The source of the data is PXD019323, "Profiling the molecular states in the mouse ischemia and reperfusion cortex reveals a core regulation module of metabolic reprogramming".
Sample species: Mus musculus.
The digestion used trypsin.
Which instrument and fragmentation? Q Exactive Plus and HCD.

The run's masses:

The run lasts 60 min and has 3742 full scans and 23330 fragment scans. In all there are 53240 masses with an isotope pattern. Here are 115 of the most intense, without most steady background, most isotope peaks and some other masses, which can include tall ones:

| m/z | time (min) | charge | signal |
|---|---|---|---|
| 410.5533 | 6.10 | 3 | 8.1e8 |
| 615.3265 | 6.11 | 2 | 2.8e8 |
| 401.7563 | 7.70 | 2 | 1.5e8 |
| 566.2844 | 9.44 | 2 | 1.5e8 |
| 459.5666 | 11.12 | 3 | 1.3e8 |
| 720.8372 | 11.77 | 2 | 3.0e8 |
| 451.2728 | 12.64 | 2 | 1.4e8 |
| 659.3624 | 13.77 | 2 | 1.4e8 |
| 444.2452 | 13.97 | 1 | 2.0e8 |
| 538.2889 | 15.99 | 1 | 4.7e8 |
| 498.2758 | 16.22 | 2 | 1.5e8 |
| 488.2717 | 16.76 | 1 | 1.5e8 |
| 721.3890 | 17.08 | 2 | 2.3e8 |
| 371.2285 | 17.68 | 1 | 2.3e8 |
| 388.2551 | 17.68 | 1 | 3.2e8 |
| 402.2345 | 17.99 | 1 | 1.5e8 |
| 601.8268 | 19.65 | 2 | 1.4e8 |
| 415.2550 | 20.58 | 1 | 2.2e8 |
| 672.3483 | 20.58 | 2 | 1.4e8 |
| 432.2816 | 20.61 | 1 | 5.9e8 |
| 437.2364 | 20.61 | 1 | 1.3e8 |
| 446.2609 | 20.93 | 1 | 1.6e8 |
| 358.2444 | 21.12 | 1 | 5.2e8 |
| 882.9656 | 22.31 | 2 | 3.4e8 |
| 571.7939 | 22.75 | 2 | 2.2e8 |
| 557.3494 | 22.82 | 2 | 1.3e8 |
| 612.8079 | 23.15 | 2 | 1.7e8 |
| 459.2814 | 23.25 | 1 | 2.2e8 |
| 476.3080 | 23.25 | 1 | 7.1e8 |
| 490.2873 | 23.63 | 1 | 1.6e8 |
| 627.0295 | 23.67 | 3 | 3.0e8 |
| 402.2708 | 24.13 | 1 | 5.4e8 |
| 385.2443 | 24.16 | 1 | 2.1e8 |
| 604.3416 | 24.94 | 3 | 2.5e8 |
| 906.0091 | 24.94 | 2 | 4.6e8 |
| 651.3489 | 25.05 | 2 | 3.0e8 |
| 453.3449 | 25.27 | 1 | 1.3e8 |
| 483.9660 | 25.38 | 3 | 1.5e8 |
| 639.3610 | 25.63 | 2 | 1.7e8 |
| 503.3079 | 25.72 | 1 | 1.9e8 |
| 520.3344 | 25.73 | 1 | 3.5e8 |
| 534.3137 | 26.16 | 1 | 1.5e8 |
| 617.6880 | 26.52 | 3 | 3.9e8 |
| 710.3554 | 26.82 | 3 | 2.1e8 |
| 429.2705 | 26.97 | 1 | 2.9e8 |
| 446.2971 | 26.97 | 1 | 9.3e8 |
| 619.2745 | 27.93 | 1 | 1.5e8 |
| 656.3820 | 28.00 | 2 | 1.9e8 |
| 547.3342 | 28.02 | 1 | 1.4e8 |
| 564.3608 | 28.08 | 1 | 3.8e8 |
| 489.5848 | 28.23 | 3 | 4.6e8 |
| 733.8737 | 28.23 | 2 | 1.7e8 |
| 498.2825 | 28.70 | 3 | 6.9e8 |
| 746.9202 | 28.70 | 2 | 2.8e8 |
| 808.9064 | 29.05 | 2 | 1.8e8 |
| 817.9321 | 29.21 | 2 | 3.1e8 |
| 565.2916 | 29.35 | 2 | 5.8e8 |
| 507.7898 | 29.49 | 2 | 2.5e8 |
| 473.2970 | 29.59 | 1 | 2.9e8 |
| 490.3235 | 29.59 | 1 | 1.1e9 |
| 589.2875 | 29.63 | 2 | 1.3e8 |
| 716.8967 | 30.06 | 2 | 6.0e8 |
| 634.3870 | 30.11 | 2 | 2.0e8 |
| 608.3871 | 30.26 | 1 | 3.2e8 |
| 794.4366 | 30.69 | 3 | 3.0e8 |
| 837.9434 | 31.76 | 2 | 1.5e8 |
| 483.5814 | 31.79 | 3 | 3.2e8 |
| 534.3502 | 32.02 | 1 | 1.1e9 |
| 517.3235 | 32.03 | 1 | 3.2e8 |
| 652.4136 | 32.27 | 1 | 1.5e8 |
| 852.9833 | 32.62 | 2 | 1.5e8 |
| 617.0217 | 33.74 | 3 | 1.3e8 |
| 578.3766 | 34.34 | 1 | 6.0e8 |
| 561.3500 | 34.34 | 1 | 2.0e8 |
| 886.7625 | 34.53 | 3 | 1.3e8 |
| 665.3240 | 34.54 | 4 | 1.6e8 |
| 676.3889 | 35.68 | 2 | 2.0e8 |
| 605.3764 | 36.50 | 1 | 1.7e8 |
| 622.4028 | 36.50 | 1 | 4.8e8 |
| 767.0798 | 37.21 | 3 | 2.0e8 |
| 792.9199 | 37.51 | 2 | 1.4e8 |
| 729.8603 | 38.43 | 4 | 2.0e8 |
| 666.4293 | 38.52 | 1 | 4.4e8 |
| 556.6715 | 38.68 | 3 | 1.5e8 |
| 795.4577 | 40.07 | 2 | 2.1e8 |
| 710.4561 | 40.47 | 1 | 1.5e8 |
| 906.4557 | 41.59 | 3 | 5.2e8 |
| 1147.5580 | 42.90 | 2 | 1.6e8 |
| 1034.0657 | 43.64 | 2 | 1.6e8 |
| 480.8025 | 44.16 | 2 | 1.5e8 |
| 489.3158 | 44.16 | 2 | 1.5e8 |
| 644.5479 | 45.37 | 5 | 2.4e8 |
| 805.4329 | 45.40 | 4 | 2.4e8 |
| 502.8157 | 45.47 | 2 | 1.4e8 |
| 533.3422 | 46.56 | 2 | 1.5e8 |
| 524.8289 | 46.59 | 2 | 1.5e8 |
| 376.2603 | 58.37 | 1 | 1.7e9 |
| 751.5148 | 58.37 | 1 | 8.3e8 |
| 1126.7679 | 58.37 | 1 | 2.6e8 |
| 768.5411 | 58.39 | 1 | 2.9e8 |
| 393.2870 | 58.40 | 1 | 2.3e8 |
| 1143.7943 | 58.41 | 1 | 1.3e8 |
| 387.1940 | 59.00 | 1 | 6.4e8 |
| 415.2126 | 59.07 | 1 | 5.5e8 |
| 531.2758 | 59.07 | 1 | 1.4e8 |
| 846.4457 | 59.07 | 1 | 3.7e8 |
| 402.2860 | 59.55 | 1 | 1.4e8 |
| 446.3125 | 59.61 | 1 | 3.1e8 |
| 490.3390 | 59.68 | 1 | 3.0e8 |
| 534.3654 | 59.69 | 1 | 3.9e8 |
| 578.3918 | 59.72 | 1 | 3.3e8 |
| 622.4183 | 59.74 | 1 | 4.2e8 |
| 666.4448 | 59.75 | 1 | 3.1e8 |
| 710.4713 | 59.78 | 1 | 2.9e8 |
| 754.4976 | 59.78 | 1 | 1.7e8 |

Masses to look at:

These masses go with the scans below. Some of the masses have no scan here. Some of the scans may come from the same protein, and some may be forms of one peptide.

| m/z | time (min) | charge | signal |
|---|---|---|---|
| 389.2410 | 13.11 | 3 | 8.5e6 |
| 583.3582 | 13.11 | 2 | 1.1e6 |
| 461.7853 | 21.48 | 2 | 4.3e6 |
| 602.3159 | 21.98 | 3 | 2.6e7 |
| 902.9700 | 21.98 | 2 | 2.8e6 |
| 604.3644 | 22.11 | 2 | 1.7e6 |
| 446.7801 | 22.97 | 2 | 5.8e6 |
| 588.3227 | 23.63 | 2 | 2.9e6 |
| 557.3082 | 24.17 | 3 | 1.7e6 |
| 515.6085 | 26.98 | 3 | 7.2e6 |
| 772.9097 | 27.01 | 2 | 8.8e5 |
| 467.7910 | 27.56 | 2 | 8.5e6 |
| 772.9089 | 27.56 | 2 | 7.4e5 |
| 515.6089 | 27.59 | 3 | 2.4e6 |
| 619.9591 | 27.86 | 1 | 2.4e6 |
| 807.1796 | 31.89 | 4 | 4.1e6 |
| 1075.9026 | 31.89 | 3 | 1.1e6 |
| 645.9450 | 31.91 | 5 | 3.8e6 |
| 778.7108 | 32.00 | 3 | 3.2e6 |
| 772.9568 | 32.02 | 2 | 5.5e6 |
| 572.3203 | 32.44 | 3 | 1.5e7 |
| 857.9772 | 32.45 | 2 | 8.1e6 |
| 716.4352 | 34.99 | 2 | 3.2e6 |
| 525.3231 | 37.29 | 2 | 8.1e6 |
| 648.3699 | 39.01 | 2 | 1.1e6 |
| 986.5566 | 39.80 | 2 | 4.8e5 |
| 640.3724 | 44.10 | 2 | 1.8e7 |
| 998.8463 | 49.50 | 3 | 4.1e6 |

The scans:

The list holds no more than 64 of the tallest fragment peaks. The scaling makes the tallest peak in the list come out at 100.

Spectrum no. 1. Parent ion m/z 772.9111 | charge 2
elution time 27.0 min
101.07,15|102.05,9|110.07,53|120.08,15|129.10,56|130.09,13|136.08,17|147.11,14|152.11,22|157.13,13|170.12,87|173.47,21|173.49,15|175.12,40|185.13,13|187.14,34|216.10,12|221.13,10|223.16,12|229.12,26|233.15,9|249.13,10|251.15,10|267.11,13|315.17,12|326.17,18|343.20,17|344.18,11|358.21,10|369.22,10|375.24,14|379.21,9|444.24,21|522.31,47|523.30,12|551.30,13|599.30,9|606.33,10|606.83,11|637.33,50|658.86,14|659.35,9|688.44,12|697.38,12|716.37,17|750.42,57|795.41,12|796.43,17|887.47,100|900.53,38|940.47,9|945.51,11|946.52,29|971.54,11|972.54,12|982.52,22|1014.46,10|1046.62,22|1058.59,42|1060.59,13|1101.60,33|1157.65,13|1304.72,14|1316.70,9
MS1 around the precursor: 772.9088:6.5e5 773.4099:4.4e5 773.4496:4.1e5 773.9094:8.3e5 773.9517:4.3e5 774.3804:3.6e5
Peak identities: 175.12 -> y(1) +R; 375.24 -> y(3) +SL; 522.31 -> y(4) +F; 637.33 -> y(5) +D; 750.42 -> y(6) +I; 887.47 -> y(7) +H; 444.24 -> y(7)++; 1101.60 -> y(8) +K[+86.0368]; 551.30 -> y(8)++; 1316.70 -> y(10) +SQ; 658.86 -> y(10)++; 716.37 -> y(11)++ +D; 229.12 -> b(2) +LD; 795.41 -> b(6); 358.21 -> y(3)-NH3; 606.33 -> y(9)-H2O++; 606.83 -> y(9)-NH3++; 216.10 -> SQ internal; 223.16 -> HI-CO internal; 251.15 -> HI internal; 343.20 -> QK[+86.0368] internal; 101.07 -> imm. Q; 110.07 -> imm. H; 120.08 -> imm. F
Possible peptides:
1) LDSQK[+86.0368]HIDFSLR (probable, 90%)

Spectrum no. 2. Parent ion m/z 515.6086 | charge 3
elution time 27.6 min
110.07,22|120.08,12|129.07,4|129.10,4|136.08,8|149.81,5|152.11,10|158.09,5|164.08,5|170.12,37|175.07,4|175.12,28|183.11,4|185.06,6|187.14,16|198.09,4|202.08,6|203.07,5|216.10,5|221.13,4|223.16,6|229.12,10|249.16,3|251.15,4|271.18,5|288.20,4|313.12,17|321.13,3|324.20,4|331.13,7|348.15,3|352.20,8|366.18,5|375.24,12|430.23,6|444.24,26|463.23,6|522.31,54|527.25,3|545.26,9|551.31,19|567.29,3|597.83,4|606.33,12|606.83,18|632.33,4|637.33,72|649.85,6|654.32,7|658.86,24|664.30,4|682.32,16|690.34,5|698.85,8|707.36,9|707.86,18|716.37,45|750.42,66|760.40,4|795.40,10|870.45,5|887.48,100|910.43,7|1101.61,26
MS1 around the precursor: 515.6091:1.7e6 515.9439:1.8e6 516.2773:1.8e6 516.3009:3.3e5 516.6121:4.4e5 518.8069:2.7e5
Same neutral mass as scan 1, in a different charge state. Shared peaks include scan 1's y(5), y(6), y(7), y(7)++, y(8), y(8)++, y(10)++ and y(11)++.
Peak identities: 175.12 -> y(1) +R; 288.20 -> y(2) +L; 375.24 -> y(3) +S; 522.31 -> y(4) +F; 637.33 -> y(5) +D; 750.42 -> y(6) +I; 887.48 -> y(7) +H; 444.24 -> y(7)++; 1101.61 -> y(8) +K[+86.0368]; 551.31 -> y(8)++; 658.86 -> y(10)++ +SQ; 716.37 -> y(11)++ +D; 229.12 -> b(2) +LD; 795.40 -> b(6); 158.09 -> y(1)-NH3; 271.18 -> y(2)-NH3; 870.45 -> y(7)-NH3; 606.33 -> y(9)-H2O++; 606.83 -> y(9)-NH3++; 649.85 -> y(10)-H2O++; 707.36 -> y(11)-H2O++; 707.86 -> y(11)-NH3++; 175.07 -> DS-CO internal; 185.06 -> DS-H2O internal; 198.09 -> SQ-H2O internal; 203.07 -> DS internal; 216.10 -> SQ internal; 223.16 -> HI-CO internal; 251.15 -> HI internal; 313.12 -> DSQ-H2O internal; 324.20 -> K[+86.0368]H-CO internal; 331.13 -> DSQ internal; 352.20 -> K[+86.0368]H internal; 366.18 -> HID internal; 430.23 -> SQK[+86.0368] internal; 545.26 -> DSQK[+86.0368] internal; 567.29 -> SQK[+86.0368]H internal; 110.07 -> imm. H; 120.08 -> imm. F
Possible peptides:
1) LDSQK[+86.0368]HIDFSLR (probable, 90%)

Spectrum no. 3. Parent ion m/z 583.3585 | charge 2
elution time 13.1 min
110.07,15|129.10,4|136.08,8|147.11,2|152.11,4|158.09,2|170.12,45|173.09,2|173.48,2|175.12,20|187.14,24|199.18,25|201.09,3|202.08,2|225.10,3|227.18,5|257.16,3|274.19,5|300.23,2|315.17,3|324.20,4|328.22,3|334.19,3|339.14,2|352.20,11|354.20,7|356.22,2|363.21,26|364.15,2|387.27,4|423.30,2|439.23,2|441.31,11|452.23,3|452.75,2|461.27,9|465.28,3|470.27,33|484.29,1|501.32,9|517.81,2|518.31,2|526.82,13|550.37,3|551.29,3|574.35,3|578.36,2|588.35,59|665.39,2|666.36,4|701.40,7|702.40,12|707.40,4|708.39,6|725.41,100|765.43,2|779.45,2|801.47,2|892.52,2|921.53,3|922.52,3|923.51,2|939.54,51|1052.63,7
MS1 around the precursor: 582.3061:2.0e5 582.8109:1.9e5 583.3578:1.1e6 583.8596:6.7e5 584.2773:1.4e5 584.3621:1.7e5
Peak identities: 175.12 -> y(1) +R; 274.19 -> y(2) +V; 387.27 -> y(3) +I; 501.32 -> y(4) +N; 588.35 -> y(5) +S; 725.41 -> y(6) +H; 363.21 -> y(6)++; 939.54 -> y(7) +K[+86.0368]; 470.27 -> y(7)++; 1052.63 -> y(8) +L; 526.82 -> y(8)++; 227.18 -> b(2) +LL; 441.31 -> b(3) +K[+86.0368]; 578.36 -> b(4) +H; 779.45 -> b(6) +SN; 892.52 -> b(7) +I; 158.09 -> y(1)-NH3; 257.16 -> y(2)-NH3; 484.29 -> y(4)-NH3; 707.40 -> y(6)-H2O; 708.39 -> y(6)-NH3; 354.20 -> y(6)-H2O++; 921.53 -> y(7)-H2O; 922.52 -> y(7)-NH3; 461.27 -> y(7)-H2O++; 517.81 -> y(8)-H2O++; 518.31 -> y(8)-NH3++; 423.30 -> b(3)-H2O; 199.18 -> a(2); 550.37 -> a(4); 574.35 -> parent-H2O++; 202.08 -> SN internal; 225.10 -> HS internal; 300.23 -> LK[+86.0368]-CO internal; 315.17 -> SNI internal; 324.20 -> K[+86.0368]H-CO internal; 328.22 -> LK[+86.0368] internal; 339.14 -> HSN internal; 352.20 -> K[+86.0368]H internal; 439.23 -> K[+86.0368]HS internal; 452.23 -> HSNI internal; 465.28 -> LK[+86.0368]H internal; 110.07 -> imm. H
Possible peptides:
1) LLK[+86.0368]HSNIVR (probable, 90%)

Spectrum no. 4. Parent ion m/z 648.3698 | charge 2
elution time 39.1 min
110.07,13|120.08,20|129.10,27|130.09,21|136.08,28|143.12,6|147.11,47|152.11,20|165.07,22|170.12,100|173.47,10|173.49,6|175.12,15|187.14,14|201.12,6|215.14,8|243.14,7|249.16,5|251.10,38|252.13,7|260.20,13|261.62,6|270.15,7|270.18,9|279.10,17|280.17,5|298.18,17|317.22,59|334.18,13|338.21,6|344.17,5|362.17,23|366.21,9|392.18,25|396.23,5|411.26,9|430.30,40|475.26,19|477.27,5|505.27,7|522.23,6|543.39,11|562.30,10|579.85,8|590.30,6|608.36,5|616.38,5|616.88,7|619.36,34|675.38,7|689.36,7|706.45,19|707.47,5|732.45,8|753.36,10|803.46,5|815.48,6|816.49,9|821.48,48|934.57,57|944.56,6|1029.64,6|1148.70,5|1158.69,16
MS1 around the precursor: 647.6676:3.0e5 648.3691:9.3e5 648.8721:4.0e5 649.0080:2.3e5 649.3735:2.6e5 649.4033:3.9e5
Peak identities: 147.11 -> y(1) +K; 260.20 -> y(2) +L; 317.22 -> y(3) +G; 430.30 -> y(4) +L; 543.39 -> y(5) +I; 706.45 -> y(6) +Y; 821.48 -> y(7) +D; 934.57 -> y(8) +L; 1148.70 -> y(9) +K[+86.0368]; 362.17 -> b(2) +M[+15.9949]K[+86.0368]; 475.26 -> b(3) +L; 129.10 -> y(1)-H2O; 130.09 -> y(1)-NH3; 298.18 -> b(2)-CH4SO; 344.17 -> b(2)-H2O; 411.26 -> b(3)-CH4SO; 689.36 -> b(5)-CH4SO; 334.18 -> a(2); 251.10 -> DY-CO internal; 279.10 -> DY internal; 392.18 -> LDY internal; 505.27 -> LDYI internal; 136.08 -> imm. Y
Possible peptides:
1) M[+15.9949]K[+86.0368]LDYILGLK (probable, 90%)

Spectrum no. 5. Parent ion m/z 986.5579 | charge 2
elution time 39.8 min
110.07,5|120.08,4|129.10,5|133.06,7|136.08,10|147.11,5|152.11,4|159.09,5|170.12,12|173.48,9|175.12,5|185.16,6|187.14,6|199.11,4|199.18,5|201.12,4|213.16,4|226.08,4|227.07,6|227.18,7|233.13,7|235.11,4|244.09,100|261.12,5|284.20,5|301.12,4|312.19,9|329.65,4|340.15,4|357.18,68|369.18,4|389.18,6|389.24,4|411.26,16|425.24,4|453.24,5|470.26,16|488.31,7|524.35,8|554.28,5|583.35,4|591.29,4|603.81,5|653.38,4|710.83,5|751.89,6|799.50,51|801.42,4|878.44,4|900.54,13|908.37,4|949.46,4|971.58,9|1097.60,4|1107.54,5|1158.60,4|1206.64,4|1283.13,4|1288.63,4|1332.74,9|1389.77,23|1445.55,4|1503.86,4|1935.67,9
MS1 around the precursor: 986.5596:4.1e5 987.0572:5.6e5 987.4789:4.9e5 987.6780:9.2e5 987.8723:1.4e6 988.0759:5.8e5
Peak identities: 147.11 -> y(1) +K; 389.24 -> y(3) +LE; 488.31 -> y(4) +V; 799.50 -> y(6) +PK[+86.0368]; 900.54 -> y(7) +T; 971.58 -> y(8) +A; 1332.74 -> y(11) +PTY; 1389.77 -> y(12) +G; 244.09 -> b(2) +DQ; 357.18 -> b(3) +L; 470.26 -> b(4) +L; 583.35 -> b(5) +L; 129.10 -> y(1)-H2O; 226.08 -> b(2)-H2O; 227.07 -> b(2)-NH3; 340.15 -> b(3)-NH3; 185.16 -> VL-CO internal; 199.11 -> PT internal; 199.18 -> LL-CO internal; 213.16 -> VL internal; 227.18 -> LL internal; 235.11 -> YA internal; 284.20 -> LLG internal; 312.19 -> PK[+86.0368] internal; 411.26 -> PK[+86.0368]V internal; 524.35 -> PK[+86.0368]VL internal; 136.08 -> imm. Y
Possible peptides:
1) DQLLLGPTYATPK[+86.0368]VLEK (probable, 90%)

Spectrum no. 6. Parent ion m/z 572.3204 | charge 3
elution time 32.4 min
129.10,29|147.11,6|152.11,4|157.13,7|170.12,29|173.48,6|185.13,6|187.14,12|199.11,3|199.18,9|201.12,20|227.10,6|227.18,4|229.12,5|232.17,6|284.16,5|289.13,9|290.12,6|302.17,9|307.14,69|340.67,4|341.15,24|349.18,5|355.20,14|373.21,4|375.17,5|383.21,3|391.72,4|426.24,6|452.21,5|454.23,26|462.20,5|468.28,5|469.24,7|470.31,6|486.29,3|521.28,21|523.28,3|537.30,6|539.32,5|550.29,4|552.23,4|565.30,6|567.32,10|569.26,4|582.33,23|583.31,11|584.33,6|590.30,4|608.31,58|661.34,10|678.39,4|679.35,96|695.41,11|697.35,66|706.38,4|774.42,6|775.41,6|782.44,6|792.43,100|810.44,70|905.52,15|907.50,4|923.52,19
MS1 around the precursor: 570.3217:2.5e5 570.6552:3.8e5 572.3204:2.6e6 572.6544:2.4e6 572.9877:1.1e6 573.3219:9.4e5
Peak identities: 147.11 -> y(1) +K; 307.14 -> y(2) +C[+57.0215]; 521.28 -> y(3) +K[+86.0368]; 608.31 -> y(4) +S; 679.35 -> y(5) +A; 792.43 -> y(6) +L; 905.52 -> y(7) +L; 229.12 -> b(2) +DL; 583.31 -> b(5) +KPE; 697.35 -> b(6) +N; 349.18 -> b(6)++; 810.44 -> b(7) +L; 923.52 -> b(8) +L; 129.10 -> y(1)-H2O; 289.13 -> y(2)-H2O; 290.12 -> y(2)-NH3; 590.30 -> y(4)-H2O; 661.34 -> y(5)-H2O; 774.42 -> y(6)-H2O; 775.41 -> y(6)-NH3; 565.30 -> b(5)-H2O; 340.67 -> b(6)-NH3++; 201.12 -> a(2); 782.44 -> a(7); 157.13 -> LA-CO internal; 185.13 -> LA internal; 199.11 -> PE-CO internal; 199.18 -> LL-CO internal; 227.10 -> PE internal; 227.18 -> LL internal; 284.16 -> SK[+86.0368]-H2O internal; 302.17 -> SK[+86.0368] internal; 341.15 -> PEN internal; 355.20 -> KPE internal; 373.21 -> ASK[+86.0368] internal; 375.17 -> K[+86.0368]C[+57.0215] internal; 454.23 -> PENL internal; 462.20 -> SK[+86.0368]C[+57.0215] internal; 468.28 -> LKPE internal; 486.29 -> LASK[+86.0368] internal; 567.32 -> PENLL internal
Possible peptides:
1) DLKPENLLLASK[+86.0368]C[+57.0215]K (probable, 90%)

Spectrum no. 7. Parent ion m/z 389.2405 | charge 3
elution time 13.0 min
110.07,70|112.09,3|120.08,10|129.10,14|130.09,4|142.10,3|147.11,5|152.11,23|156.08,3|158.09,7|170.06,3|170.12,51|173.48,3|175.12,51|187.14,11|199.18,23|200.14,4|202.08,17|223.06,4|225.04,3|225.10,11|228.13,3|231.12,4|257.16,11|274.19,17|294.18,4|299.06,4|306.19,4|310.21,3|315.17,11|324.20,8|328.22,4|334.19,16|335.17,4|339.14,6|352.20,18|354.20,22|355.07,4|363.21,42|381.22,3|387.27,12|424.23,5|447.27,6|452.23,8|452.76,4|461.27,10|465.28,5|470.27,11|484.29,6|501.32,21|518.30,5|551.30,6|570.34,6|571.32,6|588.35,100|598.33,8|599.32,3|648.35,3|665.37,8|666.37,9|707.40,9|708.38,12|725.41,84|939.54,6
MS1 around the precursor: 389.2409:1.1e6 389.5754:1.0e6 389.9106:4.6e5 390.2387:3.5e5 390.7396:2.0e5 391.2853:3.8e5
The same neutral mass as scan 3, at another charge and at about the same time. Recurring here: that scan's y(2), y(3), y(4), y(5), y(6), y(6)++, y(7) and y(7)++.
Peak identities: 175.12 -> y(1) +R; 274.19 -> y(2) +V; 387.27 -> y(3) +I; 501.32 -> y(4) +N; 588.35 -> y(5) +S; 725.41 -> y(6) +H; 363.21 -> y(6)++; 939.54 -> y(7) +K[+86.0368]; 470.27 -> y(7)++; 158.09 -> y(1)-NH3; 257.16 -> y(2)-NH3; 484.29 -> y(4)-NH3; 570.34 -> y(5)-H2O; 571.32 -> y(5)-NH3; 707.40 -> y(6)-H2O; 708.38 -> y(6)-NH3; 354.20 -> y(6)-H2O++; 461.27 -> y(7)-H2O++; 518.30 -> y(8)-NH3++; 381.22 -> b(6)-H2O++; 199.18 -> a(2); 200.14 -> NI-CO internal; 202.08 -> SN internal; 225.10 -> HS internal; 228.13 -> NI internal; 315.17 -> SNI internal; 324.20 -> K[+86.0368]H-CO internal; 328.22 -> LK[+86.0368] internal; 339.14 -> HSN internal; 352.20 -> K[+86.0368]H internal; 452.23 -> HSNI internal; 465.28 -> LK[+86.0368]H internal; 110.07 -> imm. H; 112.09 -> imm. R-NH3
Possible peptides:
1) LLK[+86.0368]HSNIVR (probable, 90%)

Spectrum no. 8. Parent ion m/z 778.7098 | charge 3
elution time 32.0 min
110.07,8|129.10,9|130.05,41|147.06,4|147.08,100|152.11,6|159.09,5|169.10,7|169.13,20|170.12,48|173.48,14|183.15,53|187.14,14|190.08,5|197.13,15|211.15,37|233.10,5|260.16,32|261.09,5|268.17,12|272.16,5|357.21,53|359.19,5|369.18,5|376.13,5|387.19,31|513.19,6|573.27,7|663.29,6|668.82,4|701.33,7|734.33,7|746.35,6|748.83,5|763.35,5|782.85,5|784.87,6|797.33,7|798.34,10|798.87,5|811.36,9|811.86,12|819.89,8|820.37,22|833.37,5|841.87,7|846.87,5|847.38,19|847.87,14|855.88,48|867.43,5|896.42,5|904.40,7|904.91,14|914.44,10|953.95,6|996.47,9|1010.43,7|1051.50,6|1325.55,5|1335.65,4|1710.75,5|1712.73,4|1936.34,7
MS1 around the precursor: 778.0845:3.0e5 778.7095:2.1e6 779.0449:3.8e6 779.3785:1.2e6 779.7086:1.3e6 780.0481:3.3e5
Peak identities: 147.08 -> y(1) +Q; 260.16 -> y(2) +L; 357.21 -> y(3) +P; 387.19 -> b(3) +DGK[+86.0368]; 573.27 -> b(4) +W; 701.33 -> b(5) +Q; 914.44 -> b(7) +NV; 1051.50 -> b(8) +H; 820.37 -> b(13)++; 1710.75 -> b(14) +A; 855.88 -> b(14)++; 904.40 -> b(15)++ +P; 953.95 -> b(16)++ +V; 130.05 -> y(1)-NH3; 369.18 -> b(3)-H2O; 798.34 -> b(6)-NH3; 782.85 -> b(12)-H2O++; 811.36 -> b(13)-H2O++; 846.87 -> b(14)-H2O++; 359.19 -> a(3); 169.10 -> AP internal; 169.13 -> PV-CO internal; 183.15 -> PL-CO internal; 197.13 -> PV internal; 211.15 -> PL internal; 268.17 -> APV internal; 272.16 -> GK[+86.0368] internal; 110.07 -> imm. H; 159.09 -> imm. W; 811.86 -> b(13)-H2O++ isotope; 904.91 -> b(15)++ isotope
Possible peptides:
1) DGK[+86.0368]WQNVHFHC[+57.0215]SGAPVAPLQ (probable, 90%)

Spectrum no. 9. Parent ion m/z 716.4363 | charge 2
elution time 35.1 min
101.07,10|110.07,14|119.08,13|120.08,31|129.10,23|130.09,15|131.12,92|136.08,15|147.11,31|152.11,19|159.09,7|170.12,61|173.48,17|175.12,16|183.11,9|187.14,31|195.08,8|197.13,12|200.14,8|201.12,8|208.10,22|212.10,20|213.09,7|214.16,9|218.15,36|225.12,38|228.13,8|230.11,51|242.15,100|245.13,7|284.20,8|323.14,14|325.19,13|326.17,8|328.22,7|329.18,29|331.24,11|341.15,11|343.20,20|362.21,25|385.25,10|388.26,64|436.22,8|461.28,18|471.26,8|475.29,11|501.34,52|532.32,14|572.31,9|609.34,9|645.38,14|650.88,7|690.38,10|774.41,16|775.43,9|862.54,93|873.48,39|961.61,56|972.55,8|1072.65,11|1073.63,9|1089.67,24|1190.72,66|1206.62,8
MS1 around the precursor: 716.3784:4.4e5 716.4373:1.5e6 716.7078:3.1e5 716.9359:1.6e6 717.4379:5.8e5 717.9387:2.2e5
Peak identities: 147.11 -> y(1) +K; 218.15 -> y(2) +A; 331.24 -> y(3) +L; 388.26 -> y(4) +G; 501.34 -> y(5) +L; 862.54 -> y(7) +FK[+86.0368]; 961.61 -> y(8) +V; 1089.67 -> y(9) +Q; 1190.72 -> y(10) +T; 242.15 -> b(2) +LQ; 343.20 -> b(3) +T; 471.26 -> b(4) +Q; 129.10 -> y(1)-H2O; 130.09 -> y(1)-NH3; 200.14 -> y(2)-H2O; 201.12 -> y(2)-NH3; 1072.65 -> y(9)-NH3; 650.88 -> y(11)-H2O++; 225.12 -> b(2)-NH3; 325.19 -> b(3)-H2O; 326.17 -> b(3)-NH3; 214.16 -> a(2); 212.10 -> QT-H2O internal; 228.13 -> QV internal; 230.11 -> QT internal; 284.20 -> LGL internal; 328.22 -> K[+86.0368]L internal; 329.18 -> TQV internal; 362.21 -> FK[+86.0368] internal; 385.25 -> K[+86.0368]LG internal; 461.28 -> VFK[+86.0368] internal; 475.29 -> FK[+86.0368]L internal; 532.32 -> FK[+86.0368]LG internal; 101.07 -> imm. Q; 120.08 -> imm. F
Possible peptides:
1) LQTQVFK[+86.0368]LGLAK (probable, 90%)

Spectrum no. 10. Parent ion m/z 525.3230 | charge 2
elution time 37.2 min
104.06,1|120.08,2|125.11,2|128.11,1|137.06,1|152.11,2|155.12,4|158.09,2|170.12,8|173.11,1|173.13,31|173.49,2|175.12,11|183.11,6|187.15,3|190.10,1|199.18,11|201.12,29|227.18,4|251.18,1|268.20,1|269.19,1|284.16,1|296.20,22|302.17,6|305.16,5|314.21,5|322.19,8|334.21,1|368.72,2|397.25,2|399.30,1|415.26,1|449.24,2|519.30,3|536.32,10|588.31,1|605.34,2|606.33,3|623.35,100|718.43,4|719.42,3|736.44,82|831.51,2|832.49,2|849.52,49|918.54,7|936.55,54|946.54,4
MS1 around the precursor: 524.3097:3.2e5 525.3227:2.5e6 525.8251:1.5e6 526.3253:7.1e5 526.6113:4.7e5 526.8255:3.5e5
Peak identities: 175.12 -> y(1) +R; 322.19 -> y(2) +F; 536.32 -> y(3) +K[+86.0368]; 623.35 -> y(4) +S; 736.44 -> y(5) +L; 368.72 -> y(5)++; 849.52 -> y(6) +L; 936.55 -> y(7) +S; 201.12 -> b(2) +LS; 314.21 -> b(3) +L; 158.09 -> y(1)-NH3; 305.16 -> y(2)-NH3; 519.30 -> y(3)-NH3; 605.34 -> y(4)-H2O; 606.33 -> y(4)-NH3; 718.43 -> y(5)-H2O; 831.51 -> y(6)-H2O; 832.49 -> y(6)-NH3; 918.54 -> y(7)-H2O; 183.11 -> b(2)-H2O; 296.20 -> b(3)-H2O; 173.13 -> a(2); 199.18 -> LL-CO internal; 227.18 -> LL internal; 284.16 -> SK[+86.0368]-H2O internal; 302.17 -> SK[+86.0368] internal; 397.25 -> LSK[+86.0368]-H2O internal; 415.26 -> LSK[+86.0368] internal; 449.24 -> SK[+86.0368]F internal; 120.08 -> imm. F
Possible peptides:
1) LSLLSK[+86.0368]FR (probable, 85%)
2) ISLLSK[+86.0368]FR (unlikely, 5%)
These differ only by I and L, which have the same mass.

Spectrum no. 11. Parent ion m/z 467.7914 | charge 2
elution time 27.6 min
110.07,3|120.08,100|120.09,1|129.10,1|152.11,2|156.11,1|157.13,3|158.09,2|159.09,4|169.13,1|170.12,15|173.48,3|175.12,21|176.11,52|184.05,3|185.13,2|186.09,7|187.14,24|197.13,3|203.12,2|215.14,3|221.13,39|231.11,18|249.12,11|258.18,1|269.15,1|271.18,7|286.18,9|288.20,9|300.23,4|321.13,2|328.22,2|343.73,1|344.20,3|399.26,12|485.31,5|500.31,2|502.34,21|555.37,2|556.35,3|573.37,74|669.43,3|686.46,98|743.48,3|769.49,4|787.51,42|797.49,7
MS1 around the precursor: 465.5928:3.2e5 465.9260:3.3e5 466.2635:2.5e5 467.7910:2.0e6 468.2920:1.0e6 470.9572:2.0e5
Peak identities: 175.12 -> y(1) +R; 288.20 -> y(2) +I; 502.34 -> y(3) +K[+86.0368]; 573.37 -> y(4) +A; 686.46 -> y(5) +L; 343.73 -> y(5)++; 787.51 -> y(6) +T; 249.12 -> b(2) +FT; 158.09 -> y(1)-NH3; 271.18 -> y(2)-NH3; 485.31 -> y(3)-NH3; 555.37 -> y(4)-H2O; 556.35 -> y(4)-NH3; 669.43 -> y(5)-NH3; 769.49 -> y(6)-H2O; 231.11 -> b(2)-H2O; 344.20 -> b(3)-H2O; 221.13 -> a(2); 157.13 -> LA-CO internal; 185.13 -> LA internal; 187.14 -> TL-CO internal; 197.13 -> TL-H2O internal; 215.14 -> TL internal; 258.18 -> AK[+86.0368]-CO internal; 286.18 -> AK[+86.0368] internal; 300.23 -> K[+86.0368]I-CO internal; 328.22 -> K[+86.0368]I internal; 399.26 -> LAK[+86.0368] internal; 500.31 -> TLAK[+86.0368] internal; 120.08 -> imm. F
Possible peptides:
1) FTLAK[+86.0368]IR (probable, 90%)

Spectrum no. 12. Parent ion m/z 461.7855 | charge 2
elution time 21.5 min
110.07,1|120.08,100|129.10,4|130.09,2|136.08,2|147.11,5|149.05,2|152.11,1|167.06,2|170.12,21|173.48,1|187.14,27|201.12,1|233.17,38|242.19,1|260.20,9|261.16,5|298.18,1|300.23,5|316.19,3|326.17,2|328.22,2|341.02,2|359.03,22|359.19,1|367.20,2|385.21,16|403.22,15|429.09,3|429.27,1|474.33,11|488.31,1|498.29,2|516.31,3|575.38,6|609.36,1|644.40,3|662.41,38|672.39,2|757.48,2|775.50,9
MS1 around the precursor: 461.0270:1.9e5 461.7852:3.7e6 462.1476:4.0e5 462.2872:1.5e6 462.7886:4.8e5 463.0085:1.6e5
Peak identities: 147.11 -> y(1) +K; 260.20 -> y(2) +L; 474.33 -> y(3) +K[+86.0368]; 575.38 -> y(4) +T; 662.41 -> y(5) +S; 775.50 -> y(6) +L; 261.16 -> b(2) +FL; 129.10 -> y(1)-H2O; 130.09 -> y(1)-NH3; 242.19 -> y(2)-H2O; 644.40 -> y(5)-H2O; 757.48 -> y(6)-H2O; 233.17 -> a(2); 201.12 -> LS internal; 298.18 -> TK[+86.0368]-H2O internal; 300.23 -> K[+86.0368]L-CO internal; 316.19 -> TK[+86.0368] internal; 328.22 -> K[+86.0368]L internal; 385.21 -> STK[+86.0368]-H2O internal; 403.22 -> STK[+86.0368] internal; 429.27 -> TK[+86.0368]L internal; 516.31 -> LSTK[+86.0368] internal; 120.08 -> imm. F
Possible peptides:
1) FLSTK[+86.0368]LK (probable, 90%)

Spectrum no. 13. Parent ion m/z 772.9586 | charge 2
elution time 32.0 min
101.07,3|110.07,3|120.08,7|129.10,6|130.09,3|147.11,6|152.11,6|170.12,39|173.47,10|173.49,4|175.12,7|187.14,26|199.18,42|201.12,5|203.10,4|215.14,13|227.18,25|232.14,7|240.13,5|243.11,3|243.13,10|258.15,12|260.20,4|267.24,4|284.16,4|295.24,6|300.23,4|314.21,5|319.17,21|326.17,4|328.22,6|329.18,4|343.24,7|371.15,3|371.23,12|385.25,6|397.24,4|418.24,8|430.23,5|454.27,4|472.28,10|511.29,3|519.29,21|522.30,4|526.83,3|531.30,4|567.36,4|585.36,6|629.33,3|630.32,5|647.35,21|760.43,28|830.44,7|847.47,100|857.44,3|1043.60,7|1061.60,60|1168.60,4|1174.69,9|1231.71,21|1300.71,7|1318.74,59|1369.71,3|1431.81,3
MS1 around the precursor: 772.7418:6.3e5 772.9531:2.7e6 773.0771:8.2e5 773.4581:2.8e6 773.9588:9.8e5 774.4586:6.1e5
Peak identities: 175.12 -> y(1) +R; 232.14 -> y(2) +G; 319.17 -> y(3) +S; 418.24 -> y(4) +V; 519.29 -> y(5) +T; 647.35 -> y(6) +Q; 760.43 -> y(7) +L; 847.47 -> y(8) +S; 1061.60 -> y(9) +K[+86.0368]; 531.30 -> y(9)++; 1174.69 -> y(10) +L; 1231.71 -> y(11) +G; 1318.74 -> y(12) +S; 1431.81 -> y(13) +L; 227.18 -> b(2) +IL; 314.21 -> b(3) +S; 371.23 -> b(4) +G; 629.33 -> y(6)-H2O; 630.32 -> y(6)-NH3; 830.44 -> y(8)-NH3; 1043.60 -> y(9)-H2O; 522.30 -> y(9)-H2O++; 1300.71 -> y(12)-H2O; 199.18 -> a(2); 343.24 -> a(4); 201.12 -> LS internal; 240.13 -> LSG-H2O internal; 258.15 -> LSG internal; 300.23 -> LK[+86.0368]-CO internal; 328.22 -> LK[+86.0368] internal; 329.18 -> SLQ internal; 385.25 -> GLK[+86.0368] internal; 430.23 -> SLQT internal; 472.28 -> SGLK[+86.0368] internal; 101.07 -> imm. Q
Possible peptides:
1) ILSGLK[+86.0368]SLQTVSGR (probable, 90%)

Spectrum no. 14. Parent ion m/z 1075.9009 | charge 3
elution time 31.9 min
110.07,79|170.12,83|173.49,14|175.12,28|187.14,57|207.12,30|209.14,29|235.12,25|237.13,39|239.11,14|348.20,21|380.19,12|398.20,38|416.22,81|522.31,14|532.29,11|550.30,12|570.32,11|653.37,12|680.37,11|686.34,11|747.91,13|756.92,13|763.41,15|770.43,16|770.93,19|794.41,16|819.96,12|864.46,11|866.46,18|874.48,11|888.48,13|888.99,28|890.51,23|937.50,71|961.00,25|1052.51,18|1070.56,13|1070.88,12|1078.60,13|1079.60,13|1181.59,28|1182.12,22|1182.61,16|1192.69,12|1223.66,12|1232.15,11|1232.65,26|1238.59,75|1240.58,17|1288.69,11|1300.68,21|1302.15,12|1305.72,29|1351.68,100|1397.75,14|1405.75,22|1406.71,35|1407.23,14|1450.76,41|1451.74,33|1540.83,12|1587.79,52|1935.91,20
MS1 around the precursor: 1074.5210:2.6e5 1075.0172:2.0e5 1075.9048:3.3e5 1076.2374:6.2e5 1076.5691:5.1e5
Peak identities: 175.12 -> y(1) +R; 522.31 -> y(4) +AYI; 866.46 -> y(7) +AC[+57.0215]I; 937.50 -> y(8) +A; 1052.51 -> y(9) +D; 1181.59 -> y(10) +E; 1238.59 -> y(11) +G; 1351.68 -> y(12) +I; 1450.76 -> y(13) +V; 1587.79 -> y(14) +H; 794.41 -> y(14)++; 961.00 -> y(17)++ +PHV; 1232.15 -> y(22)++; 1300.68 -> y(23)++ +H; 1405.75 -> y(25)++ +PI; 416.22 -> b(3) +NSK[+86.0368]; 763.41 -> b(6) +PIH; 864.46 -> b(7) +T; 1078.60 -> b(9) +TI; 1305.72 -> b(11) +LN; 653.37 -> b(11)++; 770.43 -> b(13)++ +PH; 819.96 -> b(14)++ +V; 888.48 -> b(15)++ +H; 1223.66 -> y(22)-NH3++; 398.20 -> b(3)-H2O; 1288.69 -> b(11)-NH3; 207.12 -> PH-CO internal; 209.14 -> HV-CO internal; 235.12 -> PH internal; 237.13 -> HV internal; 239.11 -> HT internal; 348.20 -> PIH internal; 550.30 -> PIHTT internal; 570.32 -> PHVHV internal; 110.07 -> imm. H; 770.93 -> b(13)++ isotope; 1079.60 -> b(9) isotope; 1232.65 -> y(22)++ isotope
Possible peptides:
1) NSK[+86.0368]PIHTTILNPHVHVIGEDAAC[+57.0215]IAYIR (probable, 85%)

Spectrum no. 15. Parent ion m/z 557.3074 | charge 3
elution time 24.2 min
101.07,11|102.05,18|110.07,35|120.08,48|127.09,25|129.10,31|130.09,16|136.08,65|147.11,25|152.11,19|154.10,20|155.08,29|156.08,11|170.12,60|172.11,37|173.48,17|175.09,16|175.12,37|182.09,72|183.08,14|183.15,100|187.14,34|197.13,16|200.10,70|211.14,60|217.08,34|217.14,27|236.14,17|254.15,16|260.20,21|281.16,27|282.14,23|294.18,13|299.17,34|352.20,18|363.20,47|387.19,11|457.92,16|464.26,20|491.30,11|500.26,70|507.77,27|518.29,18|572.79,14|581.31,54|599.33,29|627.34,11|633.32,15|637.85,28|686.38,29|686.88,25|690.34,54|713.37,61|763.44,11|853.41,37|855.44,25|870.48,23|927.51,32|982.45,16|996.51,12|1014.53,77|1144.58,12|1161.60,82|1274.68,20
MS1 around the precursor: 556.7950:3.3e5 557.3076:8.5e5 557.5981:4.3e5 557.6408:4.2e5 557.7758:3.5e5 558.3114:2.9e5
Peak identities: 175.12 -> y(1) +R; 363.20 -> y(3) +ST; 500.26 -> y(4) +H; 599.33 -> y(5) +V; 713.37 -> y(6) +N; 927.51 -> y(7) +K[+86.0368]; 464.26 -> y(7)++; 1014.53 -> y(8) +S; 507.77 -> y(8)++; 1161.60 -> y(9) +F; 581.31 -> y(9)++; 1274.68 -> y(10) +L; 637.85 -> y(10)++; 686.38 -> y(11)++ +P; 457.92 -> y(11)+++; 200.10 -> b(2) +QA; 299.17 -> b(3) +V; 1144.58 -> y(9)-NH3; 572.79 -> y(9)-NH3++; 182.09 -> b(2)-H2O; 183.08 -> b(2)-NH3; 281.16 -> b(3)-H2O; 282.14 -> b(3)-NH3; 491.30 -> b(5)-H2O; 101.07 -> a(1); 172.11 -> a(2); 183.15 -> PL-CO internal; 197.13 -> VP internal; 211.14 -> PL internal; 110.07 -> imm. H; 120.08 -> imm. F
Possible peptides:
1) QAVPLFSK[+86.0368]NVHSTR (probable, 90%)

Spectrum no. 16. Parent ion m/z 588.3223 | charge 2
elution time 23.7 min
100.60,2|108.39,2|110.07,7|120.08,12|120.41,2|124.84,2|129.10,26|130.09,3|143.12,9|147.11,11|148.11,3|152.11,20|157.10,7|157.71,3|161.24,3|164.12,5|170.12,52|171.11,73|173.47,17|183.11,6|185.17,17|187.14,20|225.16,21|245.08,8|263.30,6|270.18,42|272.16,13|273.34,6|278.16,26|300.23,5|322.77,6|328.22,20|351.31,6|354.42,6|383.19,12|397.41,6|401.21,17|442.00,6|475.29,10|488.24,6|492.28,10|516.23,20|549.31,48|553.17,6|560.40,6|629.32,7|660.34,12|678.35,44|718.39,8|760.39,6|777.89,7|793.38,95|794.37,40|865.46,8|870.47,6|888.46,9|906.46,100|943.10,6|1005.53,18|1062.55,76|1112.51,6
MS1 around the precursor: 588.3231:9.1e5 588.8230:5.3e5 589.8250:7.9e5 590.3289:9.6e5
Peak identities: 147.11 -> y(1) +K; 278.16 -> y(2) +M; 492.28 -> y(3) +K[+86.0368]; 549.31 -> y(4) +G; 678.35 -> y(5) +E; 793.38 -> y(6) +D; 906.46 -> y(7) +L; 1005.53 -> y(8) +V; 1062.55 -> y(9) +G; 171.11 -> b(2) +IG; 270.18 -> b(3) +V; 129.10 -> y(1)-H2O; 130.09 -> y(1)-NH3; 660.34 -> y(5)-H2O; 888.46 -> y(7)-H2O; 143.12 -> a(2); 157.10 -> GV internal; 245.08 -> DE internal; 272.16 -> GK[+86.0368] internal; 383.19 -> EGK[+86.0368]-H2O internal; 401.21 -> EGK[+86.0368] internal; 516.23 -> DEGK[+86.0368] internal; 148.11 -> y(1) isotope
Possible peptides:
1) IGVLDEGK[+86.0368]MK (probable, 90%)

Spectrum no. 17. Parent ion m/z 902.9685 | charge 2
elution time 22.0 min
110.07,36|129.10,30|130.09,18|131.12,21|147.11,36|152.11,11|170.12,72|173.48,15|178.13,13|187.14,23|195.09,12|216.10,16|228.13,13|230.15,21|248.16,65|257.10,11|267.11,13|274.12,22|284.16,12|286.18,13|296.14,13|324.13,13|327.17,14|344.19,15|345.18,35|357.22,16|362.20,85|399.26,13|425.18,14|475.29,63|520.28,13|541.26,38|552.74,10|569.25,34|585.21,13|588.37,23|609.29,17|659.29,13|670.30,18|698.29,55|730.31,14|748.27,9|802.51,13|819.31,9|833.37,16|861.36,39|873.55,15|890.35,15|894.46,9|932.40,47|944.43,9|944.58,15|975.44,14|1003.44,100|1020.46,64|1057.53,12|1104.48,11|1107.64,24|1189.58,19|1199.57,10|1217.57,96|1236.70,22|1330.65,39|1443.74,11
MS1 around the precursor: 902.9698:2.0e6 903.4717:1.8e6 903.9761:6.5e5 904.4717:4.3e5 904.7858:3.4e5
Peak identities: 147.11 -> y(1) +K; 248.16 -> y(2) +T; 362.20 -> y(3) +N; 475.29 -> y(4) +I; 588.37 -> y(5) +I; 802.51 -> y(6) +K[+86.0368]; 873.55 -> y(7) +A; 944.58 -> y(8) +A; 1107.64 -> y(9) +Y; 1236.70 -> y(10) +E; 274.12 -> b(2) +LC[+57.0215]; 569.25 -> b(5) +TGH; 698.29 -> b(6) +E; 861.36 -> b(7) +Y; 932.40 -> b(8) +A; 1003.44 -> b(9) +A; 1217.57 -> b(10) +K[+86.0368]; 609.29 -> b(10)++; 1330.65 -> b(11) +I; 1443.74 -> b(12) +I; 129.10 -> y(1)-H2O; 130.09 -> y(1)-NH3; 230.15 -> y(2)-H2O; 344.19 -> y(3)-H2O; 345.18 -> y(3)-NH3; 541.26 -> a(5); 670.30 -> a(6); 833.37 -> a(7); 975.44 -> a(9); 1189.58 -> a(10); 894.46 -> parent-NH3++; 195.09 -> GH internal; 216.10 -> NT internal; 228.13 -> IN internal; 267.11 -> HE internal; 286.18 -> AK[+86.0368] internal; 296.14 -> TGH internal; 324.13 -> GHE internal; 357.22 -> AAK[+86.0368] internal; 399.26 -> AK[+86.0368]I internal; 425.18 -> TGHE internal; 520.28 -> YAAK[+86.0368] internal; 110.07 -> imm. H
Possible peptides:
1) LC[+57.0215]TGHEYAAK[+86.0368]IINTK (probable, 90%)

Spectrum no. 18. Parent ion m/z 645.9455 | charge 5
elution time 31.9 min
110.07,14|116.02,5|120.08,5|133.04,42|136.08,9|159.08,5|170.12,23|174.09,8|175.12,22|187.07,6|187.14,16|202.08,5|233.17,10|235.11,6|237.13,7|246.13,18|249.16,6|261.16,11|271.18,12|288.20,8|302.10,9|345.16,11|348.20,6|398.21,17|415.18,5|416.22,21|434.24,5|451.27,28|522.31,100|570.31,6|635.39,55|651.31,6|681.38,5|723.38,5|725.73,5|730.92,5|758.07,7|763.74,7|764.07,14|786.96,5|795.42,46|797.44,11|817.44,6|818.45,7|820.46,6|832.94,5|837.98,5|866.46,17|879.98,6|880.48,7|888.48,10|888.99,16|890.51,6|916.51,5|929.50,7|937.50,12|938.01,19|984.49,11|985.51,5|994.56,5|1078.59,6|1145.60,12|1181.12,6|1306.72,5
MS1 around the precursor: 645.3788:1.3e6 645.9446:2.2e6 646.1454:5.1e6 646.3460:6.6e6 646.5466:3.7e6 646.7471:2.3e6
The same neutral mass as scan 14, at another charge and at about the same time. The peaks in common include scan 14's b(3), b(9), b(15)++, y(1), y(4), y(7) and y(8).
Peak identities: 175.12 -> y(1) +R; 288.20 -> y(2) +I; 451.27 -> y(3) +Y; 522.31 -> y(4) +A; 635.39 -> y(5) +I; 795.42 -> y(6) +C[+57.0215]; 398.21 -> y(6)++; 866.46 -> y(7) +A; 937.50 -> y(8) +A; 202.08 -> b(2) +NS; 416.22 -> b(3) +K[+86.0368]; 1078.59 -> b(9); 888.48 -> b(15)++; 938.01 -> b(16)++ +V; 994.56 -> b(17)++ +I; 763.74 -> b(20)+++ +GED; 271.18 -> y(2)-NH3; 434.24 -> y(3)-NH3; 879.98 -> b(15)-NH3++; 929.50 -> b(16)-NH3++; 174.09 -> a(2); 159.08 -> GE-CO internal; 187.07 -> GE internal; 235.11 -> AY internal; 237.13 -> HV internal; 302.10 -> GED internal; 345.16 -> AC[+57.0215]I internal; 415.18 -> IGED internal; 570.31 -> PHVHV internal; 110.07 -> imm. H; 133.04 -> imm. C(cam); 136.08 -> imm. Y; 764.07 -> b(20)+++ isotope; 880.48 -> b(15)-NH3++ isotope; 888.99 -> b(15)++ isotope
Possible peptides:
1) NSK[+86.0368]PIHTTILNPHVHVIGEDAAC[+57.0215]IAYIR (probable, 90%)

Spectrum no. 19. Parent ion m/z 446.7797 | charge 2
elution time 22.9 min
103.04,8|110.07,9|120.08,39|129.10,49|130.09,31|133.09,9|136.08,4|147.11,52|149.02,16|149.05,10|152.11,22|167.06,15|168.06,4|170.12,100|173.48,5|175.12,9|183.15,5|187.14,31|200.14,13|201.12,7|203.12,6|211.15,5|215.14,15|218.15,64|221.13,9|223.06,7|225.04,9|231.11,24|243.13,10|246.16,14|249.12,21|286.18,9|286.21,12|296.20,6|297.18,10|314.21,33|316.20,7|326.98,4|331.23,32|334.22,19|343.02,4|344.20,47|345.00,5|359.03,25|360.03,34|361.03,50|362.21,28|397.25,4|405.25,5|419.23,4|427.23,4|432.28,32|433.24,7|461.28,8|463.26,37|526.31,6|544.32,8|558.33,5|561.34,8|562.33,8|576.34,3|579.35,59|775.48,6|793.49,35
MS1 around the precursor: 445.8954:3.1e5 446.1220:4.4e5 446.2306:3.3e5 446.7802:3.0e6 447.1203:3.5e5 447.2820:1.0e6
Peak identities: 147.11 -> y(1) +K; 218.15 -> y(2) +A; 331.23 -> y(3) +L; 432.28 -> y(4) +T; 579.35 -> y(5) +F; 793.49 -> y(6) +K[+86.0368]; 397.25 -> y(6)++; 314.21 -> b(2) +VK[+86.0368]; 461.28 -> b(3) +F; 562.33 -> b(4) +T; 129.10 -> y(1)-H2O; 130.09 -> y(1)-NH3; 200.14 -> y(2)-H2O; 201.12 -> y(2)-NH3; 561.34 -> y(5)-H2O; 775.48 -> y(6)-H2O; 296.20 -> b(2)-H2O; 297.18 -> b(2)-NH3; 544.32 -> b(4)-H2O; 286.21 -> a(2); 286.18 -> TLA internal; 344.20 -> FTL-H2O internal; 362.21 -> FTL internal; 463.26 -> K[+86.0368]FT internal; 120.08 -> imm. F
Possible peptides:
1) VK[+86.0368]FTLAK (probable, 90%)

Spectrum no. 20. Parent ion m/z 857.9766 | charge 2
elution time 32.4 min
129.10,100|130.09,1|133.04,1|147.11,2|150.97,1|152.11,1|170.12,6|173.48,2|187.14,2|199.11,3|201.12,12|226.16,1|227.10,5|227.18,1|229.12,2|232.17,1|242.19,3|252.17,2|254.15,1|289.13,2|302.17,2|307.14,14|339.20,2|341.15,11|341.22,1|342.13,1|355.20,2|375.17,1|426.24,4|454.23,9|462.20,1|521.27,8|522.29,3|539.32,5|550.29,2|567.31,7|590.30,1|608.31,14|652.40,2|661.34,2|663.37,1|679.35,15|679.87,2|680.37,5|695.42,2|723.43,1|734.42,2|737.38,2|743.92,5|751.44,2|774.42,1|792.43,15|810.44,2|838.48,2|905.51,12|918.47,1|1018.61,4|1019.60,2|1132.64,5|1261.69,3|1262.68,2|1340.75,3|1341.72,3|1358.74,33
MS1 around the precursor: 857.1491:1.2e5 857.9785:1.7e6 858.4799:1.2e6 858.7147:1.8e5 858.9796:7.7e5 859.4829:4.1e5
The same neutral mass as scan 6, in a different charge state and at about the same time. The peaks in common include that scan's b(7), y(1), y(2), y(3), y(4), y(5), y(6) and y(7).
Peak identities: 147.11 -> y(1) +K; 307.14 -> y(2) +C[+57.0215]; 521.27 -> y(3) +K[+86.0368]; 608.31 -> y(4) +S; 679.35 -> y(5) +A; 792.43 -> y(6) +L; 905.51 -> y(7) +L; 1018.61 -> y(8) +L; 1132.64 -> y(9) +N; 1261.69 -> y(10) +E; 1358.74 -> y(11) +P; 679.87 -> y(11)++; 743.92 -> y(12)++ +K; 229.12 -> b(2) +DL; 810.44 -> b(7); 129.10 -> y(1)-H2O; 130.09 -> y(1)-NH3; 289.13 -> y(2)-H2O; 590.30 -> y(4)-H2O; 661.34 -> y(5)-H2O; 774.42 -> y(6)-H2O; 1341.72 -> y(11)-NH3; 339.20 -> b(3)-H2O; 201.12 -> a(2); 199.11 -> PE-CO internal; 226.16 -> KP internal; 227.10 -> PE internal; 227.18 -> LL internal; 242.19 -> LK internal; 302.17 -> SK[+86.0368] internal; 341.15 -> PEN internal; 341.22 -> NLL internal; 355.20 -> KPE internal; 375.17 -> K[+86.0368]C[+57.0215] internal; 454.23 -> PENL internal; 462.20 -> SK[+86.0368]C[+57.0215] internal; 567.31 -> PENLL internal; 133.04 -> imm. C(cam)
Possible peptides:
1) DLKPENLLLASK[+86.0368]C[+57.0215]K (probable, 90%)

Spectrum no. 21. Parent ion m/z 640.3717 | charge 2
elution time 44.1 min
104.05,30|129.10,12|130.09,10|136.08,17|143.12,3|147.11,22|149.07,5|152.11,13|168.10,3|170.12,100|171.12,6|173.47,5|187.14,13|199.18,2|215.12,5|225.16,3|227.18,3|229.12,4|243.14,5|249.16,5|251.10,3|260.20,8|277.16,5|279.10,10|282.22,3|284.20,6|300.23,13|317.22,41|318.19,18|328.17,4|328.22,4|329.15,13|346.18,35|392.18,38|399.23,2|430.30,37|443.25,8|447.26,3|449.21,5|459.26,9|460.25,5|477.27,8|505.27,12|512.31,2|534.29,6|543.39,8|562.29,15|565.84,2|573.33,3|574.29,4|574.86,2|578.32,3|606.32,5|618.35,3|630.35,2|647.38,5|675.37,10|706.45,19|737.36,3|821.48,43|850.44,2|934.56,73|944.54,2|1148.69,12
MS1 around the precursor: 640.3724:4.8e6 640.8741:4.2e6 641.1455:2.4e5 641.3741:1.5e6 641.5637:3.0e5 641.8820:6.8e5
Compared with scan 4, this peptide measures about 16.00 Da lighter. Recurring here: scan 4's y(2), y(3), y(4), y(5), y(6), y(7), y(8) and y(9). Shifted by that mass: that scan's b(2) to 346.18, b(3) to 459.26.
Peak identities: 147.11 -> y(1) +K; 260.20 -> y(2) +L; 317.22 -> y(3) +G; 430.30 -> y(4) +L; 543.39 -> y(5) +I; 706.45 -> y(6) +Y; 821.48 -> y(7) +D; 934.56 -> y(8) +L; 1148.69 -> y(9) +K[+86.0368]; 574.86 -> y(9)++; 346.18 -> b(2) +MK[+86.0368]; 459.26 -> b(3) +L; 574.29 -> b(4) +D; 737.36 -> b(5) +Y; 850.44 -> b(6) +I; 129.10 -> y(1)-H2O; 130.09 -> y(1)-NH3; 565.84 -> y(9)-H2O++; 328.17 -> b(2)-H2O; 329.15 -> b(2)-NH3; 318.19 -> a(2); 199.18 -> IL-CO internal; 227.18 -> IL internal; 229.12 -> LD internal; 249.16 -> YI-CO internal; 251.10 -> DY-CO internal; 277.16 -> YI internal; 279.10 -> DY internal; 284.20 -> ILG internal; 300.23 -> K[+86.0368]L-CO internal; 328.22 -> K[+86.0368]L internal; 392.18 -> LDY internal; 443.25 -> K[+86.0368]LD internal; 447.26 -> YILG internal; 505.27 -> LDYI internal; 606.32 -> K[+86.0368]LDY internal; 104.05 -> imm. M; 136.08 -> imm. Y
Possible peptides:
1) MK[+86.0368]LDYILGLK (probable, 90%)

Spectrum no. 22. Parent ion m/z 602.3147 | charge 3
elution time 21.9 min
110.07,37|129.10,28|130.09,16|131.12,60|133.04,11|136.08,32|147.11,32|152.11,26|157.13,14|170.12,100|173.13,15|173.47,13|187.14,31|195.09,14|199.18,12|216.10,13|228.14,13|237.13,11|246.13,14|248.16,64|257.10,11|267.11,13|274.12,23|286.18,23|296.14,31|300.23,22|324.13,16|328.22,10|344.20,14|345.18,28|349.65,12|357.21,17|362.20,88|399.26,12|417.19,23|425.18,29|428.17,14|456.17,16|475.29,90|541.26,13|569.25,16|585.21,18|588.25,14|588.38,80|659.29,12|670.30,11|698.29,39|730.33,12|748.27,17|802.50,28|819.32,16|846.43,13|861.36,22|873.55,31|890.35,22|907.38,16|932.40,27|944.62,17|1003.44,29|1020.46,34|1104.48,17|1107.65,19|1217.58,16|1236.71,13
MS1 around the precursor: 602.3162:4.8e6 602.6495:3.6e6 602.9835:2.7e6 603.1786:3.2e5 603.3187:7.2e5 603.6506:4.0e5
The same neutral mass as scan 17, at another charge and at about the same time. The peaks in common include that scan's y(2), y(3), y(4), y(5), y(6), y(7), y(9) and y(10).
Peak identities: 147.11 -> y(1) +K; 248.16 -> y(2) +T; 362.20 -> y(3) +N; 475.29 -> y(4) +I; 588.38 -> y(5) +I; 802.50 -> y(6) +K[+86.0368]; 873.55 -> y(7) +A; 1107.65 -> y(9) +YA; 1236.71 -> y(10) +E; 846.43 -> y(14)++; 274.12 -> b(2) +LC[+57.0215]; 569.25 -> b(5) +TGH; 698.29 -> b(6) +E; 349.65 -> b(6)++; 861.36 -> b(7) +Y; 932.40 -> b(8) +A; 1003.44 -> b(9) +A; 1217.58 -> b(10) +K[+86.0368]; 129.10 -> y(1)-H2O; 130.09 -> y(1)-NH3; 344.20 -> y(3)-H2O; 345.18 -> y(3)-NH3; 286.18 -> y(5)-NH3++; 246.13 -> a(2); 670.30 -> a(6); 195.09 -> GH internal; 216.10 -> NT internal; 228.14 -> IN internal; 267.11 -> HE internal; 296.14 -> TGH internal; 300.23 -> K[+86.0368]I-CO internal; 324.13 -> GHE internal; 328.22 -> K[+86.0368]I internal; 357.21 -> AAK[+86.0368] internal; 399.26 -> AK[+86.0368]I internal; 425.18 -> TGHE internal; 456.17 -> C[+57.0215]TGH internal; 110.07 -> imm. H; 133.04 -> imm. C(cam); 136.08 -> imm. Y
Possible peptides:
1) LC[+57.0215]TGHEYAAK[+86.0368]IINTK (probable, 90%)

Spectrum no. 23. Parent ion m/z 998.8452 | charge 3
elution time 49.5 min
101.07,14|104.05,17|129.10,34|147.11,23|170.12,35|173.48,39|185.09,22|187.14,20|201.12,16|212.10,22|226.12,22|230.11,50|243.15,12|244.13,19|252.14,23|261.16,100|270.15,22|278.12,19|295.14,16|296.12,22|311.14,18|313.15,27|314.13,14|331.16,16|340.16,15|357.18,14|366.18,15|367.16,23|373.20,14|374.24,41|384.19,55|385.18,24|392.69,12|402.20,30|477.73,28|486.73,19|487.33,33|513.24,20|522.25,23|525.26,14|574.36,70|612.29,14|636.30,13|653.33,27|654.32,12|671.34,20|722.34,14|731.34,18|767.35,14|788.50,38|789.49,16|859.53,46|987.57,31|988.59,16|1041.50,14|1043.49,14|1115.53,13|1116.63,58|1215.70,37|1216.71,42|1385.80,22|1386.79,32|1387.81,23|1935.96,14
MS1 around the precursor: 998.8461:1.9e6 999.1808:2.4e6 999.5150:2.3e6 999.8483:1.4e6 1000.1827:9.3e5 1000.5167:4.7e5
Peak identities: 147.11 -> y(1) +K; 261.16 -> y(2) +N; 374.24 -> y(3) +L; 487.33 -> y(4) +L; 574.36 -> y(5) +S; 788.50 -> y(6) +K[+86.0368]; 859.53 -> y(7) +A; 1116.63 -> y(9) +EQ; 1215.70 -> y(10) +V; 1385.80 -> y(12) +GL; 230.11 -> b(2) +QT; 331.16 -> b(3) +T; 402.20 -> b(4) +A; 671.34 -> b(7) +PAT; 129.10 -> y(1)-H2O; 243.15 -> y(2)-H2O; 244.13 -> y(2)-NH3; 212.10 -> b(2)-H2O; 313.15 -> b(3)-H2O; 314.13 -> b(3)-NH3; 384.19 -> b(4)-H2O; 385.18 -> b(4)-NH3; 653.33 -> b(7)-H2O; 654.32 -> b(7)-NH3; 1043.49 -> b(11)-H2O; 101.07 -> a(1); 201.12 -> SL internal; 252.14 -> TAP-H2O internal; 270.15 -> TAP internal; 357.18 -> VEQ internal; 104.05 -> imm. M; 1216.71 -> y(10) isotope
Possible peptides:
1) QTTAPATMSTAASGTTMGLVEQAK[+86.0368]SLLNK (probable, 90%)

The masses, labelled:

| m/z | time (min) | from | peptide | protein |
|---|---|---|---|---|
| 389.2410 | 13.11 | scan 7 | LLK[+86.0368]HSNIVR | Camk2b |
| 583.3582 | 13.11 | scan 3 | LLK[+86.0368]HSNIVR | Camk2b |
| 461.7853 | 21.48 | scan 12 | FLSTK[+86.0368]LK | Api5 |
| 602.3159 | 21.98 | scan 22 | LC[+57.0215]TGHEYAAK[+86.0368]IINTK | Camk2b |
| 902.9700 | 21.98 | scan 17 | LC[+57.0215]TGHEYAAK[+86.0368]IINTK | Camk2b |
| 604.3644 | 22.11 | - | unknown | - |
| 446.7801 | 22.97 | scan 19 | VK[+86.0368]FTLAK | Rps9 |
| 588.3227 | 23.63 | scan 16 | IGVLDEGK[+86.0368]MK | Rps9 |
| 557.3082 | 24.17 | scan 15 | QAVPLFSK[+86.0368]NVHSTR | Api5 |
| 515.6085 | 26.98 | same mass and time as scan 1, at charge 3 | LDSQK[+86.0368]HIDFSLR | Rps9 |
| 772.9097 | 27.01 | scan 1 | LDSQK[+86.0368]HIDFSLR | Rps9 |
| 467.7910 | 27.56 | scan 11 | FTLAK[+86.0368]IR | Rps9 |
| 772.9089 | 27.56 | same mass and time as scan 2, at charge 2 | LDSQK[+86.0368]HIDFSLR | Rps9 |
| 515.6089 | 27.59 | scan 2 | LDSQK[+86.0368]HIDFSLR | Rps9 |
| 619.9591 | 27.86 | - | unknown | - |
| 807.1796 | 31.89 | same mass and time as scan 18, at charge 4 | NSK[+86.0368]PIHTTILNPHVHVIGEDAAC[+57.0215]IAYIR | Camk2b (or a close relative) |
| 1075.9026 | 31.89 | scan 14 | NSK[+86.0368]PIHTTILNPHVHVIGEDAAC[+57.0215]IAYIR | Camk2b (or a close relative) |
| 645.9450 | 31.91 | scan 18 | NSK[+86.0368]PIHTTILNPHVHVIGEDAAC[+57.0215]IAYIR | Camk2b (or a close relative) |
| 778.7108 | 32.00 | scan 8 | DGK[+86.0368]WQNVHFHC[+57.0215]SGAPVAPLQ | Camk2b |
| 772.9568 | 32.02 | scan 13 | ILSGLK[+86.0368]SLQTVSGR | Api5 |
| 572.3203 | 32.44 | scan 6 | DLKPENLLLASK[+86.0368]C[+57.0215]K | Camk2b (or a close relative) |
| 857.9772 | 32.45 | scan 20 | DLKPENLLLASK[+86.0368]C[+57.0215]K | Camk2b (or a close relative) |
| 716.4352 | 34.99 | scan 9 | LQTQVFK[+86.0368]LGLAK | Rps9 |
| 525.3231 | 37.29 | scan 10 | LSLLSK[+86.0368]FR | Hadhb (or a close relative) |
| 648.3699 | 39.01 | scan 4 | M[+15.9949]K[+86.0368]LDYILGLK | Rps9 |
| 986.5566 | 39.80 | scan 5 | DQLLLGPTYATPK[+86.0368]VLEK | Hadhb |
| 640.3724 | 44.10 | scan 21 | MK[+86.0368]LDYILGLK | Rps9 |
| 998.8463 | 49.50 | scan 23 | QTTAPATMSTAASGTTMGLVEQAK[+86.0368]SLLNK | Camk2b |

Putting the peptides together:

- Scans 1, 2, 4, 9, 11, 16, 19 and 21: 6 peptides of Small ribosomal subunit protein uS4 (Rps9, Q6ZWN5). These scans cover residues 46-54, 84-101, 110-121 and 151-162 of its 194 residues.
- Scans 3, 6, 7, 8, 14, 17, 18, 20, 22 and 23: 6 peptides of Calcium/calmodulin-dependent protein kinase type II subunit beta (Camk2b, P28652). These scans cover residues 34-48, 67-75, 136-149, 319-347, 470-497 and 523-542 of its 542 residues. 2 of the peptides could also come from a close relative.
- Scans 5 and 10: 2 peptides of Trifunctional enzyme subunit beta, mitochondrial (Hadhb, Q99JY0). These scans cover residues 197-204 and 350-366 of its 475 residues. 1 of the peptides could also come from a close relative.
- Scans 12, 13 and 15: 3 peptides of Apoptosis inhibitor 5 (Api5, O35841). These scans cover residues 154-160, 197-210 and 244-257 of its 504 residues.